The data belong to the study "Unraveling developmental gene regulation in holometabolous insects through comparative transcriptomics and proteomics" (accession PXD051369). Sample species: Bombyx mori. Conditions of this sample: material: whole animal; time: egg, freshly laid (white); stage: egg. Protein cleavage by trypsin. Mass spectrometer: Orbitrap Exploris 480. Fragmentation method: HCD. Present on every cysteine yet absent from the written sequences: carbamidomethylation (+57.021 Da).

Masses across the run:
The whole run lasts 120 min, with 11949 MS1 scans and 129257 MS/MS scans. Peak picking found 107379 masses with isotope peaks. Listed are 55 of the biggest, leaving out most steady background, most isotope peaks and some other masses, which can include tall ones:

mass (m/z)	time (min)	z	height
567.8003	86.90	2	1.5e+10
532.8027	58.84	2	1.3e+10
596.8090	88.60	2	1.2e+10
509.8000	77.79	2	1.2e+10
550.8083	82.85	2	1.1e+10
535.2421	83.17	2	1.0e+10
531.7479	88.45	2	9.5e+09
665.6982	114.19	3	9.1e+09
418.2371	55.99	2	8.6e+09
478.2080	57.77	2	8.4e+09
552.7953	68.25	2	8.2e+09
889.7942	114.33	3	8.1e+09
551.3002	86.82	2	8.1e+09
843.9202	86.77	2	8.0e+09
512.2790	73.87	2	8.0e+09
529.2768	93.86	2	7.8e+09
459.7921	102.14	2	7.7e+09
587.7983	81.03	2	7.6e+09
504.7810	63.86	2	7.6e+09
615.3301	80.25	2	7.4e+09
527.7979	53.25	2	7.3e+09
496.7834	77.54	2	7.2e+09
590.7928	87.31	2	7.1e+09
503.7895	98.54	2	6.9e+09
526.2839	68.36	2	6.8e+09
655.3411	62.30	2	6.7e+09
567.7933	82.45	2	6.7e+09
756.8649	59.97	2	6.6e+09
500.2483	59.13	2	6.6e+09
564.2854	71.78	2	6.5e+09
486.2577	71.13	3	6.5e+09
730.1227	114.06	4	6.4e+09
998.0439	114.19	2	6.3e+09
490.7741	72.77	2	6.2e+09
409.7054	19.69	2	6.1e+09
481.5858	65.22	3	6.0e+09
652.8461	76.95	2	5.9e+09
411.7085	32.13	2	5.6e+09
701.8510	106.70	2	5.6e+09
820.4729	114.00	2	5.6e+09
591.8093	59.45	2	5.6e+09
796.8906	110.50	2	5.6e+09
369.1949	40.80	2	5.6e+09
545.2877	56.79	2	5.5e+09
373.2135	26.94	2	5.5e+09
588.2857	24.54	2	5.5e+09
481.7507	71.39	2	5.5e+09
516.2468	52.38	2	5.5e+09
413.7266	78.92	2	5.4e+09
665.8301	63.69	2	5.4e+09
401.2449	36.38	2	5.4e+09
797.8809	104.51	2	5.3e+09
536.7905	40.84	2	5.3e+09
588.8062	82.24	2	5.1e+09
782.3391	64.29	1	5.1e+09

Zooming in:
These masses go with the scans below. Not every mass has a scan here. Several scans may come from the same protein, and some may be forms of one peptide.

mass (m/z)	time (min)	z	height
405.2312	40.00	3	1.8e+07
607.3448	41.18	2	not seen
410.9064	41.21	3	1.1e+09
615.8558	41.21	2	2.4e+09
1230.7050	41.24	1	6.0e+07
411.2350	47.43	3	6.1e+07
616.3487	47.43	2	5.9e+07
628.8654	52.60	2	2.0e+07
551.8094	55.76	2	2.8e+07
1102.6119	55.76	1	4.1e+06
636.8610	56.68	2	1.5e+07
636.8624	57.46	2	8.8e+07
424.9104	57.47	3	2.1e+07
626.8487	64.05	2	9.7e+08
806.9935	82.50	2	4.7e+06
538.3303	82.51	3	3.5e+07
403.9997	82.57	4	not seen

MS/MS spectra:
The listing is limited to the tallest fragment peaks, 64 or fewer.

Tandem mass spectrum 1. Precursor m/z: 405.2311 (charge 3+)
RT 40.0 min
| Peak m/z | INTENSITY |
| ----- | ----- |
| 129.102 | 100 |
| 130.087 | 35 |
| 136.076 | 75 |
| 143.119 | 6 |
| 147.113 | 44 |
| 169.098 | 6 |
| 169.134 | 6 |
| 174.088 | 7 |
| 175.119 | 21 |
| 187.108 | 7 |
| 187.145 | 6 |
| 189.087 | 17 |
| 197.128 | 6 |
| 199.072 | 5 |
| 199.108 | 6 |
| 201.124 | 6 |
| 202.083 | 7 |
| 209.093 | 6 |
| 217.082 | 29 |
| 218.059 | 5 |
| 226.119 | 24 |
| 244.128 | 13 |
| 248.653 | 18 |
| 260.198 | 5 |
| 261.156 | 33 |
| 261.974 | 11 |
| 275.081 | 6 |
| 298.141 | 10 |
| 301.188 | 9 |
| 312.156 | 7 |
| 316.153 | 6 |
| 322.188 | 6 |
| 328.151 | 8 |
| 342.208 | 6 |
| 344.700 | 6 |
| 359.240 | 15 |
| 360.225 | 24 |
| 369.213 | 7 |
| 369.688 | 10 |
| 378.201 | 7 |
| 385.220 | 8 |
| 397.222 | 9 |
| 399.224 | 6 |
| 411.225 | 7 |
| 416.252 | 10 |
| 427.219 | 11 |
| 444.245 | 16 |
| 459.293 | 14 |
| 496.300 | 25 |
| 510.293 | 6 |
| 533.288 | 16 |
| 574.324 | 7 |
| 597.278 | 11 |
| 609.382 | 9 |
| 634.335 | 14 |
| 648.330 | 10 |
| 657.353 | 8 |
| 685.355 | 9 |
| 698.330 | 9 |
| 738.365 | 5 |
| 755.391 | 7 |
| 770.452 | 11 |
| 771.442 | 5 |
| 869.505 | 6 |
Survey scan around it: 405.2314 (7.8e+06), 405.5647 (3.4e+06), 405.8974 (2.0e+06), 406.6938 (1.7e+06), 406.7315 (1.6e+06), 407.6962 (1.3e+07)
Suggested sequence: KSEVITN(-17.03)VVNK
Confidence in the match: 70%
Not ruled out: anything else 30%
From: Low molecular mass lipoprotein 3 (LP3, Q00802) (or a close relative), if the peptide is right
Fragment ions: y1-H2O = 129.102; y1-NH3 = 130.087; y1 = 147.113; b2-NH3 = 199.108; y2-NH3 = 244.128; y2 = 261.156; internal TN(-17.03)V = 298.141; internal ITN(-17.03) = 312.156; internal SEV = 316.153; b3-NH3 = 328.151; y3 = 360.225; b7-NH3++ = 369.688; b7++ = 378.201; precursor-H2O+++ = 399.224; internal VITN(-17.03) = 411.225; a4 = 416.252; b4-NH3 = 427.219; b4 = 444.245; y4 = 459.293; y6 = 657.353; b7-NH3 = 738.365; b7 = 755.391; y8 = 869.505

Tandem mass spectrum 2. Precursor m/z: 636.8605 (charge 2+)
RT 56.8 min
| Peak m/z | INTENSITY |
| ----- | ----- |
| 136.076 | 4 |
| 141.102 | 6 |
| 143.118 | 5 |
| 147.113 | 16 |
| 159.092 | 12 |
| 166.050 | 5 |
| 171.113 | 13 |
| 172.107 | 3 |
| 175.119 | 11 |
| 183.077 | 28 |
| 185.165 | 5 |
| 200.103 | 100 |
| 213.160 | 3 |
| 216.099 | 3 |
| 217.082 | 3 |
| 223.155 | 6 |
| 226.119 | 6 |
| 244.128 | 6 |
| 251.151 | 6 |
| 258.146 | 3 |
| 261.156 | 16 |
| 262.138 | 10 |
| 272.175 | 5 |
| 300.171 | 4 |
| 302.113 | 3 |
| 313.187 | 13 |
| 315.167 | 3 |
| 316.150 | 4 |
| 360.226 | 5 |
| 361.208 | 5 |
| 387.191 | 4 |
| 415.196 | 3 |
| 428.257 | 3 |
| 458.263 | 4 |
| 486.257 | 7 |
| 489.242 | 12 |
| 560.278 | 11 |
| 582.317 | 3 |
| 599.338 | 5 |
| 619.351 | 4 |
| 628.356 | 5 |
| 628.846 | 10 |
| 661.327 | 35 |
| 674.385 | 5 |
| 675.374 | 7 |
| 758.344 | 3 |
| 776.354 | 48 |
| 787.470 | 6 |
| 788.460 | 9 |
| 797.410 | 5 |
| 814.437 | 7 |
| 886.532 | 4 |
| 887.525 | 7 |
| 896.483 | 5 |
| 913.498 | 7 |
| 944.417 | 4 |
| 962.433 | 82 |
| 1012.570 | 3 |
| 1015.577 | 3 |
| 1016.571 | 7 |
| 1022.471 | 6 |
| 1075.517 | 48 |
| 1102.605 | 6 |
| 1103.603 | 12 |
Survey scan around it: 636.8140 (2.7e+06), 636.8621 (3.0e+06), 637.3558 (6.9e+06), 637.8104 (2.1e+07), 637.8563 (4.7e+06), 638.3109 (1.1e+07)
Suggested sequence: (+42.01)-KSEVITNVVNK
Confidence in the match: 90%
Not ruled out: none close
From: Low molecular mass lipoprotein 3 (LP3, Q00802) (or a close relative)
Fragment ions: a1 = 143.118; y1 = 147.113; b1 = 171.113; y2-NH3 = 244.128; b2 = 258.146; y2 = 261.156; b5++ = 300.171; internal NVV = 313.187; internal TNV = 315.167; internal SEV = 316.150; y3 = 360.226; b3 = 387.191; a4 = 458.263; b4 = 486.257; b5-NH3 = 582.317; b5 = 599.338; precursor-NH3++ = 628.356; y6 = 674.385; y7 = 787.470; b7-NH3 = 797.410; b7 = 814.437; y8 = 886.532; b8-NH3 = 896.483; b8 = 913.498; b9 = 1012.570; y9 = 1015.577; y10 = 1102.605

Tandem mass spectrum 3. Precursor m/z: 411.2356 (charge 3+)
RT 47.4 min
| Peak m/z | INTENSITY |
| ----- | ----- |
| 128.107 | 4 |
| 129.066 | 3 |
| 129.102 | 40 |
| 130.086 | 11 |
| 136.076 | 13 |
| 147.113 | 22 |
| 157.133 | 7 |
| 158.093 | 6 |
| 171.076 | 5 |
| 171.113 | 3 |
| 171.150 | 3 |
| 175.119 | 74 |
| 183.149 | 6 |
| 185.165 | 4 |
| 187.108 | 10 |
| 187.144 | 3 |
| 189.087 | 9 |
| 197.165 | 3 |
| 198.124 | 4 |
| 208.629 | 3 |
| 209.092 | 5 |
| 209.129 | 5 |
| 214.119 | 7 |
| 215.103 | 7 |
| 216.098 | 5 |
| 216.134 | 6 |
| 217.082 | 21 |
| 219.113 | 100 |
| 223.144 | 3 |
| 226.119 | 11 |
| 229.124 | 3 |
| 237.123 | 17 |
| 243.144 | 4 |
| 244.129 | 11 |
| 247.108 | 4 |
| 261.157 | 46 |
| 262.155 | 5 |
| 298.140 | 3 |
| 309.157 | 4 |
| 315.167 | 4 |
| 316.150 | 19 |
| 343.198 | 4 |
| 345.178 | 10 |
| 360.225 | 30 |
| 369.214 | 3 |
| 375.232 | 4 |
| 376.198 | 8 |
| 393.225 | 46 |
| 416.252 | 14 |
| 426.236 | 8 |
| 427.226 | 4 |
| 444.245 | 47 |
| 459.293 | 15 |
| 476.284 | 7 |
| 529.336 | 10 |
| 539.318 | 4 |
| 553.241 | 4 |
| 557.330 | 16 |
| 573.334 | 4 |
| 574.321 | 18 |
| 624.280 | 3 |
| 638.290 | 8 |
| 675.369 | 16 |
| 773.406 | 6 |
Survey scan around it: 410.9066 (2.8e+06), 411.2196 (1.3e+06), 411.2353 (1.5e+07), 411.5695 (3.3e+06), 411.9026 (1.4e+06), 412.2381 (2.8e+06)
Compared with scan 2, the neutral mass is about 41.02 Da lighter. Shared peaks include that scan's y1, y2 and y3. Moved by the same mass: that scan's b7 to 773.406.
Suggested sequence: KSEVITN(+0.98)VVNK
Confidence in the match: 99%
Not ruled out: none close
From: Low molecular mass lipoprotein 3 (LP3, Q00802) (or a close relative)
Fragment ions: y1-H2O = 129.102; y1-NH3 = 130.086; y1 = 147.113; b2-H2O = 198.124; b2 = 216.134; y2-H2O = 243.144; y2-NH3 = 244.129; y2 = 261.157; internal SEV-H2O = 298.140; internal SEV = 316.150; y3-NH3 = 343.198; b3 = 345.178; y3 = 360.225; a4 = 416.252; b4-H2O = 426.236; b4 = 444.245; y4 = 459.293; a5 = 529.336; b5-H2O = 539.318; b5 = 557.330; y5 = 574.321; y6 = 675.369; b7 = 773.406

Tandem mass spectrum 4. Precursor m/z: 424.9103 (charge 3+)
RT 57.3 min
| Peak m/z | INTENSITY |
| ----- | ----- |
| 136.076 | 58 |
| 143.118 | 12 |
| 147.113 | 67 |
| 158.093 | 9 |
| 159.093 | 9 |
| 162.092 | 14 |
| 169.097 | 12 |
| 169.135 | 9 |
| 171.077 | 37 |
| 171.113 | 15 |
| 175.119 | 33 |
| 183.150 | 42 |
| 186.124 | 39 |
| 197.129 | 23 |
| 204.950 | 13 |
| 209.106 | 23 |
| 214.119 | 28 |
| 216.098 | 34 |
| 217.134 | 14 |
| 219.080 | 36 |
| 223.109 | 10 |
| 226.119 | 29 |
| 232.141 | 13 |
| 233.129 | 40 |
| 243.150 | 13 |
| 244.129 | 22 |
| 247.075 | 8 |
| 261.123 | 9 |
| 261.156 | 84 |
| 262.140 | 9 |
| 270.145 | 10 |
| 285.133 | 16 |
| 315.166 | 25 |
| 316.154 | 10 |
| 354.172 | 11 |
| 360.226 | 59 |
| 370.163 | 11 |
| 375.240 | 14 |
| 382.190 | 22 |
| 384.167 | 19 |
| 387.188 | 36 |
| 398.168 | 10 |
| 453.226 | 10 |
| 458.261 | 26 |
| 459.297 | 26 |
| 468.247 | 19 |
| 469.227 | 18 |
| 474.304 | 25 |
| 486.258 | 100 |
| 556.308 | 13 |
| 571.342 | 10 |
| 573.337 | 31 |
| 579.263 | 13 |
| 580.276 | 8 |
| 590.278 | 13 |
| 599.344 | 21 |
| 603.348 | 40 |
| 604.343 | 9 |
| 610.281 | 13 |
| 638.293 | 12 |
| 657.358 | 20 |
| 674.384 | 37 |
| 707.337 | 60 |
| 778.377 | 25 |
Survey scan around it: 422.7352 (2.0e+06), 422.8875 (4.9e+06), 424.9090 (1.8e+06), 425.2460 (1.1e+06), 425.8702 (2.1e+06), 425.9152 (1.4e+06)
The same neutral mass as scan 2, in a different charge state. Shared peaks include scan 2's b1, b3, b4, b5, y1, y2, y3 and y6.
Suggested sequence: (+42.01)-KSEVITNVVNK
Confidence in the match: 90%
Not ruled out: none close
From: Low molecular mass lipoprotein 3 (LP3, Q00802) (or a close relative)
Fragment ions: a1 = 143.118; y1 = 147.113; b1 = 171.113; y2-NH3 = 244.129; y2 = 261.156; internal TNV = 315.166; internal SEV = 316.154; y3 = 360.226; b3-NH3 = 370.163; b3 = 387.188; a4 = 458.261; y4 = 459.297; b4-H2O = 468.247; b4-NH3 = 469.227; b4 = 486.258; y5-NH3 = 556.308; y5 = 573.337; b5 = 599.344; y6-NH3 = 657.358; y6 = 674.384

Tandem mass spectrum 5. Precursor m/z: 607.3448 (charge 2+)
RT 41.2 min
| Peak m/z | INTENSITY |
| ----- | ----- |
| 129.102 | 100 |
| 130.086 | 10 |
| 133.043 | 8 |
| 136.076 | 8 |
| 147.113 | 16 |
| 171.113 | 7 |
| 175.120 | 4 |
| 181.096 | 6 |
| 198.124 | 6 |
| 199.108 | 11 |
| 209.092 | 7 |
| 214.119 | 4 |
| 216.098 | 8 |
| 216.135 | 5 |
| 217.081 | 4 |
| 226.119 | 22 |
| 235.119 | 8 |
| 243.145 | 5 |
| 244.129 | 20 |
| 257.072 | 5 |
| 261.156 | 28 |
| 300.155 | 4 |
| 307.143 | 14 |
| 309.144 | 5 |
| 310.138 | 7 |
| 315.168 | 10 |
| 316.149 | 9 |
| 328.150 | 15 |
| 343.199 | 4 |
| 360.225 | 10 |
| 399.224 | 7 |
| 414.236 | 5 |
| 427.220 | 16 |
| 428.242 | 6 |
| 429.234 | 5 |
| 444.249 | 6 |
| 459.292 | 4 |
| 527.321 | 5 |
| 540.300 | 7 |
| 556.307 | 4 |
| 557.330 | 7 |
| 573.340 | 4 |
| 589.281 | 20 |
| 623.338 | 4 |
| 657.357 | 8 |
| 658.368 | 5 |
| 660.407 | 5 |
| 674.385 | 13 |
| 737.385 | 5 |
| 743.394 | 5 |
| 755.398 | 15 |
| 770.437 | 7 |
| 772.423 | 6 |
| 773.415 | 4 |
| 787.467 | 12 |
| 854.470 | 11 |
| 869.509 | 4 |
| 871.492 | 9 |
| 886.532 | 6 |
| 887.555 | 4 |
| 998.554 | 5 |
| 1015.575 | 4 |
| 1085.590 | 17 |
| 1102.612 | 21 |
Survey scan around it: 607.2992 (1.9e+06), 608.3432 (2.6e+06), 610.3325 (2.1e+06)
Suggested sequence: unknown

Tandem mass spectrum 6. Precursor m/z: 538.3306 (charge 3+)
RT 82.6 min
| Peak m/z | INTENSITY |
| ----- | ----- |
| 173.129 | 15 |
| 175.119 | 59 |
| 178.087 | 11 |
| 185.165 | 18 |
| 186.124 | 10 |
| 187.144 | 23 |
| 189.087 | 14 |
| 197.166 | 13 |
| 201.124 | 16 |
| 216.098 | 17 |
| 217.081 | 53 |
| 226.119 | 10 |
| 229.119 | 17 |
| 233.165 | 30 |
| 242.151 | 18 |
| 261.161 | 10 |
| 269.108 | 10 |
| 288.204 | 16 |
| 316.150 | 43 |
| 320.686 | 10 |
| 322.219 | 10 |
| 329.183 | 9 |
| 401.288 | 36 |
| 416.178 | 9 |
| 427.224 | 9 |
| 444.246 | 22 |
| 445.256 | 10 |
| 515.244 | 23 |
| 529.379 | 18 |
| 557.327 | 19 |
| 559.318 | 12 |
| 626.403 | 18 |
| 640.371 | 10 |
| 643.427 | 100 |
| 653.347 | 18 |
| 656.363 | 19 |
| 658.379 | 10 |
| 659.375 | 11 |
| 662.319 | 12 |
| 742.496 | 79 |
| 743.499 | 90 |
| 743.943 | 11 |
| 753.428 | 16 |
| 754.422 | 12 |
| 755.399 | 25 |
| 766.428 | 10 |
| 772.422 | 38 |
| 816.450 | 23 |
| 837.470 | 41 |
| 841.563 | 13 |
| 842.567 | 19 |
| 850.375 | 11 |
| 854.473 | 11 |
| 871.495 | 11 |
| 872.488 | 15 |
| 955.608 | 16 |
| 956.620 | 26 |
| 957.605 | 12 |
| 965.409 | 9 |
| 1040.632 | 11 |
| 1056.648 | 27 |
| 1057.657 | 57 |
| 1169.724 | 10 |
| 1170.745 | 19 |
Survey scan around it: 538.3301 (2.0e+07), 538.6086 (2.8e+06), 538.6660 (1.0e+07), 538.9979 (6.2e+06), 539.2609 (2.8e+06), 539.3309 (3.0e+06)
Relative to scan 3, this peptide measures about 381.29 Da heavier. The peaks in common include that scan's b4 and b5. Moved by the same mass: that scan's y5 to 955.608 (y8 here), y6 to 1056.648 (y9 here).
Suggested sequence: KSEVITNVVNKLIR
Confidence in the match: 99%
Not ruled out: none close
From: Low molecular mass lipoprotein 3 (LP3, Q00802) (or a close relative)
Fragment ions: y1 = 175.119; internal SE-CO = 189.087; internal EV-CO = 201.124; internal TN = 216.098; internal SE = 217.081; internal EV = 229.119; y2 = 288.204; internal SEV = 316.150; b6-H2O++ = 320.686; y5++ = 322.219; internal ITN = 329.183; y3 = 401.288; b4-NH3 = 427.224; b4 = 444.246; y4 = 529.379; b5 = 557.327; y5-NH3 = 626.403; b6-H2O = 640.371; y5 = 643.427; b6 = 658.379; y6 = 742.496; b7-NH3 = 755.399; b7 = 772.422; y7 = 841.563; b8 = 871.495; y8 = 955.608; y9 = 1056.648

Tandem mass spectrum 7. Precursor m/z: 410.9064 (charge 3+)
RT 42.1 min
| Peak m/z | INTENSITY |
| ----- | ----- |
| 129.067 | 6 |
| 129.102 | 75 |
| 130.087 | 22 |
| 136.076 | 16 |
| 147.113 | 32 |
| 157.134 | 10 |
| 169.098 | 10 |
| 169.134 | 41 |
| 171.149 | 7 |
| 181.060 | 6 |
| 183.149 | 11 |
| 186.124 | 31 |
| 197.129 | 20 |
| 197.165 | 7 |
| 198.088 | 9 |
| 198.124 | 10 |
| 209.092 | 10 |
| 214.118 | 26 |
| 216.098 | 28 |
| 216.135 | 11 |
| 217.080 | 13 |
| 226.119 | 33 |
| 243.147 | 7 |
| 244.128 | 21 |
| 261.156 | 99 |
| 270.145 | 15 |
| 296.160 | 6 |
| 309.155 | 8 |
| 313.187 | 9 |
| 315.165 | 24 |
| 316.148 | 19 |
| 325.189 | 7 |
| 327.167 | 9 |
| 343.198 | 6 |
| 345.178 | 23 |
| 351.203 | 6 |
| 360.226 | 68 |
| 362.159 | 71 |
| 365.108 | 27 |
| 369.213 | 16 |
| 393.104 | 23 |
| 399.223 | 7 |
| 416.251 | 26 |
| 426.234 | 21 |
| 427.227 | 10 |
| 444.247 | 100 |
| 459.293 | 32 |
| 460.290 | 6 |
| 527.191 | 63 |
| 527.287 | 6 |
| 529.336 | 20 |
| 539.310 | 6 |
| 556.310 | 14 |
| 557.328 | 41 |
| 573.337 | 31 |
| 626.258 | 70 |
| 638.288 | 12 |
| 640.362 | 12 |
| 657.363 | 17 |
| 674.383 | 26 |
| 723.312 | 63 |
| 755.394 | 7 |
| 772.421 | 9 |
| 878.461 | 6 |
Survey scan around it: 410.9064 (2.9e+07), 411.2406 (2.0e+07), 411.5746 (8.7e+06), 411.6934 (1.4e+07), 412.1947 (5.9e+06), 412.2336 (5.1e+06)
Compared with scan 3, the neutral mass is about 0.99 Da lighter. Recurring here: that scan's b2, b3, b4, b5, y1, y2, y3 and y4. Moved by the same mass: scan 3's b7 to 772.421, y5 to 573.337, y6 to 674.383.
Suggested sequence: KSEVITNVVNK
Confidence in the match: 99%
Not ruled out: none close
From: Low molecular mass lipoprotein 3 (LP3, Q00802) (or a close relative)
Fragment ions: y1-H2O = 129.102; y1-NH3 = 130.087; y1 = 147.113; internal NV-CO = 186.124; internal TN-H2O = 198.088; b2-H2O = 198.124; internal NV = 214.118; internal TN = 216.098; b2 = 216.135; internal SE = 217.080; y2-H2O = 243.147; y2-NH3 = 244.128; y2 = 261.156; internal NVV = 313.187; internal TNV = 315.165; internal SEV = 316.148; b3-H2O = 327.167; y3-NH3 = 343.198; b3 = 345.178; y3 = 360.226; a4 = 416.251; b4-H2O = 426.234; internal NVVN = 427.227; b4 = 444.247; y4 = 459.293; a5 = 529.336; y5-NH3 = 556.310; b5 = 557.328; y5 = 573.337; b6-H2O = 640.362; y6-NH3 = 657.363; y6 = 674.383; b7-NH3 = 755.394; b7 = 772.421

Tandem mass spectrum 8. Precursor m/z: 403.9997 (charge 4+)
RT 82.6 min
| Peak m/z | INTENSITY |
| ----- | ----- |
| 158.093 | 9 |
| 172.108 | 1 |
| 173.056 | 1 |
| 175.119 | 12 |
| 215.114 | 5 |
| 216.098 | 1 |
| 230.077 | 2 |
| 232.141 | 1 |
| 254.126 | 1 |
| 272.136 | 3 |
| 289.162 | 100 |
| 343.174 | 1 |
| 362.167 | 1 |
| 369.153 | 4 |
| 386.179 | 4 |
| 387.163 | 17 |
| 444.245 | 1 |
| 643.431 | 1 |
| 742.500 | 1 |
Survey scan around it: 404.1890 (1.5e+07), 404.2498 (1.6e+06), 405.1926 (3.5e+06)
Same neutral mass as scan 6, at another charge and at about the same time. Recurring here: scan 6's b4, y1, y5 and y6.
Suggested sequence: KSEVITNVVNKLIR
Confidence in the match: 90%
Not ruled out: none close
From: Low molecular mass lipoprotein 3 (LP3, Q00802) (or a close relative)
Fragment ions: y1-NH3 = 158.093; y1 = 175.119; b4 = 444.245; y5 = 643.431; y6 = 742.500

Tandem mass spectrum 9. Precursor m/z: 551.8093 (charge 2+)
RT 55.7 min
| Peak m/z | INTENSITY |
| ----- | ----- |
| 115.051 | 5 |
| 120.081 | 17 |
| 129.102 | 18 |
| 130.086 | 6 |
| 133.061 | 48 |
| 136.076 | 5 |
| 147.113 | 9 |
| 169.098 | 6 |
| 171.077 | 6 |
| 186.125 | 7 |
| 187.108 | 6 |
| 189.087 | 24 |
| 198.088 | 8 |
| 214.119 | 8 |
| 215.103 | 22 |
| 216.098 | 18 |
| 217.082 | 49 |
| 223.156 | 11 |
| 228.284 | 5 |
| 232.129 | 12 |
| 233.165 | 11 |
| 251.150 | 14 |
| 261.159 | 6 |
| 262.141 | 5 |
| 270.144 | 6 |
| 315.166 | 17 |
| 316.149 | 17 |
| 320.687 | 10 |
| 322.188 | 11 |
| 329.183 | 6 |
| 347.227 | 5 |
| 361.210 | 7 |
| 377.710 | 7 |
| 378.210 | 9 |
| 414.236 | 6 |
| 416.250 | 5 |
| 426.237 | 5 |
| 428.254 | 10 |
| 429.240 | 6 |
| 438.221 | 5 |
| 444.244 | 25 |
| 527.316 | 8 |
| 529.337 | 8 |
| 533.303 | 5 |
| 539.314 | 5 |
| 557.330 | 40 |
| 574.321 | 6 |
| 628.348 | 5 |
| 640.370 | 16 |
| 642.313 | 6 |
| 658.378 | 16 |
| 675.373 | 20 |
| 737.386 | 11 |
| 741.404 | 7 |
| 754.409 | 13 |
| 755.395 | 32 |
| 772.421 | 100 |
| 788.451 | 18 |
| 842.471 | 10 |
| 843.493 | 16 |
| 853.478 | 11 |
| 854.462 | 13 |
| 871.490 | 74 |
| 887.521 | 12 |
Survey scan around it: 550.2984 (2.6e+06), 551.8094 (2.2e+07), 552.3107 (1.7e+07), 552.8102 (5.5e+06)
Relative to scan 7, this peptide measures about 128.09 Da lighter. Shared peaks include scan 7's b4, b5 and b7. Moved by the same mass: scan 7's y2 to 133.061 (y1 here), y3 to 232.129 (y2 here).
Suggested sequence: KSEVITNVVN
Confidence in the match: 99%
Not ruled out: none close
From: Low molecular mass lipoprotein 3 (LP3, Q00802) (or a close relative)
Fragment ions: y1-H2O = 115.051; y1 = 133.061; internal SE-CO = 189.087; internal TN-H2O = 198.088; y2-H2O = 214.119; y2-NH3 = 215.103; internal TN = 216.098; internal SE = 217.082; y2 = 232.129; internal TNV = 315.166; internal SEV = 316.149; b6-H2O++ = 320.687; internal ITN = 329.183; b7-H2O++ = 377.710; internal TNVV = 414.236; a4 = 416.250; b4-H2O = 426.237; internal VITN = 428.254; b4 = 444.244; a5 = 529.337; b5-H2O = 539.314; b5 = 557.330; b6-H2O = 640.370; b6 = 658.378; b7-H2O = 754.409; b7-NH3 = 755.395; b7 = 772.421; a8 = 843.493; b8-H2O = 853.478; b8-NH3 = 854.462; b8 = 871.490

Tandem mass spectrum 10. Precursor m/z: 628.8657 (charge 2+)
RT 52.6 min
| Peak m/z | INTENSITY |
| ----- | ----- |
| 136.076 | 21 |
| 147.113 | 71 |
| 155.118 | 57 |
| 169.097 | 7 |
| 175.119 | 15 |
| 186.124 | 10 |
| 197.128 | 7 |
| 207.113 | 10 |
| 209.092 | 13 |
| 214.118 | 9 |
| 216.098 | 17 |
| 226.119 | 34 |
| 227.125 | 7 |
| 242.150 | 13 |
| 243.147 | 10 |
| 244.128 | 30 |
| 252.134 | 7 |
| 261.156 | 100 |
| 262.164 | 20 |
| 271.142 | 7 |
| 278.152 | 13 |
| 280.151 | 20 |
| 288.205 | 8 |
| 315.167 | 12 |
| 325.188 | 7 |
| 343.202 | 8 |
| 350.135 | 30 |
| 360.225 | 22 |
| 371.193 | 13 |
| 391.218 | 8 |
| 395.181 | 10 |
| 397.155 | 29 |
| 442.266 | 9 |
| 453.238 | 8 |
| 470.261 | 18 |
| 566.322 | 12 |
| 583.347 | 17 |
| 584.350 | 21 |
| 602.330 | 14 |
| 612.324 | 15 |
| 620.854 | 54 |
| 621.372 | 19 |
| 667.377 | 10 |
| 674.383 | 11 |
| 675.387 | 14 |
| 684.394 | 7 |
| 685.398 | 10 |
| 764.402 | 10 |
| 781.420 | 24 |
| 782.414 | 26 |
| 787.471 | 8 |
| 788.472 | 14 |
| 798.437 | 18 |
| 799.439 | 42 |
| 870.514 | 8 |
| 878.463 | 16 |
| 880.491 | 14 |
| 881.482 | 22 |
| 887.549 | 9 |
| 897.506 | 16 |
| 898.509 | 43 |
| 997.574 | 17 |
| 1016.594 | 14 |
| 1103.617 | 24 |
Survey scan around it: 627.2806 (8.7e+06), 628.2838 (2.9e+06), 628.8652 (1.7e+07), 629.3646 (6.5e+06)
Relative to scan 7, the neutral mass is about 26.02 Da heavier. Recurring here: that scan's y1, y2, y3 and y6. Shifted by that mass: that scan's b2 to 242.150, b3 to 371.193, b4 to 470.261, b5 to 583.347, b7 to 798.437.
Suggested sequence: (+26.02)-KSEVITNVVNK
Confidence in the match: 90%
Not ruled out: none close
From: Low molecular mass lipoprotein 3 (LP3, Q00802) (or a close relative)
Fragment ions: y1 = 147.113; b1 = 155.118; internal NV-CO = 186.124; internal NV = 214.118; internal TN = 216.098; b2 = 242.150; y2-H2O = 243.147; y2-NH3 = 244.128; y2 = 261.156; internal TNV = 315.167; a3 = 343.202; y3 = 360.225; b3 = 371.193; y4-NH3 = 442.266; b4-NH3 = 453.238; b4 = 470.261; b5-NH3 = 566.322; b5 = 583.347; y6 = 674.383; b6 = 684.394; y7 = 787.471; b7 = 798.437; b8 = 897.506; y9-H2O = 997.574

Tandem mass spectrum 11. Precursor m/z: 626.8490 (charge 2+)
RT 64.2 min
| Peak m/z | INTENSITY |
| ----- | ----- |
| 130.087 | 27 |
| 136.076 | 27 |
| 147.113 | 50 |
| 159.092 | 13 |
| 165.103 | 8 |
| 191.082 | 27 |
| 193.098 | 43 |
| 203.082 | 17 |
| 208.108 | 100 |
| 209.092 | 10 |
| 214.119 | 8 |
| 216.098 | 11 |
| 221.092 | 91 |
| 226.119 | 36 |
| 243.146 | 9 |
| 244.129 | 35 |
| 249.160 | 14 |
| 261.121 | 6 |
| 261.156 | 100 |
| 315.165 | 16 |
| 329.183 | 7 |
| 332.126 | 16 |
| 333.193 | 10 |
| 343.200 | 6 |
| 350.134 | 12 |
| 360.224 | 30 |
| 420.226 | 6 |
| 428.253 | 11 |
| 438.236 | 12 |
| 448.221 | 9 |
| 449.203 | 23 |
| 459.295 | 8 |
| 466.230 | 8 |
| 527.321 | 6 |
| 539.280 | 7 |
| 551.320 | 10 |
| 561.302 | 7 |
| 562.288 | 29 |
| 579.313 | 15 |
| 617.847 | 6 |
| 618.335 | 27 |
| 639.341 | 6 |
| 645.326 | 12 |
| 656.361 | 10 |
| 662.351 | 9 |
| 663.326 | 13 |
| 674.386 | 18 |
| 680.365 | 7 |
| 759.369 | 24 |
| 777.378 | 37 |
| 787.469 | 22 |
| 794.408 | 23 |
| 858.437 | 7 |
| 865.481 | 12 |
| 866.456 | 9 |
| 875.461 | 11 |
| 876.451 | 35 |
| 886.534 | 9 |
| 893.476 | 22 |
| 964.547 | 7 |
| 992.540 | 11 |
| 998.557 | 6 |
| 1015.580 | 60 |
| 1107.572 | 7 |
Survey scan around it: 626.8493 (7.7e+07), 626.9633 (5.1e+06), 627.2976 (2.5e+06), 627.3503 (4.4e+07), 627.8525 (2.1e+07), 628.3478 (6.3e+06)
Relative to scan 7, this peptide measures about 21.99 Da heavier. The peaks in common include scan 7's y1, y2, y3, y4 and y6. Moved by the same mass: that scan's b4 to 466.230, b5 to 579.313, b7 to 794.408.
Suggested sequence: KSEVITNVVNK, carrying a sodium ion in place of a proton (+21.982 Da) at an undetermined site
Confidence in the match: 90%
Not ruled out: none close
From: Low molecular mass lipoprotein 3 (LP3, Q00802) (or a close relative)
Fragment ions: y1-NH3 = 130.087; y1 = 147.113; internal NV = 214.119; internal TN = 216.098; y2-H2O = 243.146; y2-NH3 = 244.129; y2 = 261.156; internal TNV = 315.165; y6-NH3++ = 329.183; y3-NH3 = 343.200; b3-NH3 = 350.134; y3 = 360.224; internal VITN = 428.253; b8-H2O++ = 438.236; b4-H2O = 448.221; b4-NH3 = 449.203; y4 = 459.295; b4 = 466.230; a5 = 551.320; b5-H2O = 561.302; b5-NH3 = 562.288; b5 = 579.313; precursor-H2O++ = 617.847; precursor-NH3++ = 618.335; b6-H2O = 662.351; b6-NH3 = 663.326; y6 = 674.386; b6 = 680.365; b7-NH3 = 777.378; y7 = 787.469; b7 = 794.408; a8 = 865.481; b8-H2O = 875.461; b8-NH3 = 876.451; y8 = 886.534; b8 = 893.476; a9 = 964.547; b9 = 992.540; y10-NH3 = 1107.572

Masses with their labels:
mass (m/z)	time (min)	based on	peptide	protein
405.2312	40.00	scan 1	KSEVITN(-17.03)VVNK (uncertain)	LP3 (or a close relative), if the peptide is right
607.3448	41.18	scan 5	unknown	-
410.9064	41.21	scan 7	KSEVITNVVNK	LP3 (or a close relative)
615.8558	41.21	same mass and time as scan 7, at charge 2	KSEVITNVVNK	LP3 (or a close relative)
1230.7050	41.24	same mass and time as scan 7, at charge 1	KSEVITNVVNK	LP3 (or a close relative)
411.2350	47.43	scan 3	KSEVITN(+0.98)VVNK	LP3 (or a close relative)
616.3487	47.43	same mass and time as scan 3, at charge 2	KSEVITN(+0.98)VVNK	LP3 (or a close relative)
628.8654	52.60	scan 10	(+26.02)-KSEVITNVVNK	LP3 (or a close relative)
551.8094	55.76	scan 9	KSEVITNVVN	LP3 (or a close relative)
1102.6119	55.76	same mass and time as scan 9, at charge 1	KSEVITNVVN	LP3 (or a close relative)
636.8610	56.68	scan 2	(+42.01)-KSEVITNVVNK	LP3 (or a close relative)
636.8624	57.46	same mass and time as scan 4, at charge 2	(+42.01)-KSEVITNVVNK	LP3 (or a close relative)
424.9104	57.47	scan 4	(+42.01)-KSEVITNVVNK	LP3 (or a close relative)
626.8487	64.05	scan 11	KSEVITNVVNK with a sodium ion in place of a proton (+21.982 Da) (unlocalised)	LP3 (or a close relative)
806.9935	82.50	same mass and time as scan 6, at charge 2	KSEVITNVVNKLIR	LP3 (or a close relative)
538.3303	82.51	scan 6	KSEVITNVVNKLIR	LP3 (or a close relative)
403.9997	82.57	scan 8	KSEVITNVVNKLIR	LP3 (or a close relative)

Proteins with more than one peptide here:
- Scans 2, 3, 4, 6, 7, 8, 9, 10 and 11: 3 peptides of Low molecular mass lipoprotein 3 (LP3, Q00802). These scans cover residues 55-68 of its 256 residues. Each could also come from a close relative. Scan 1 may belong here too.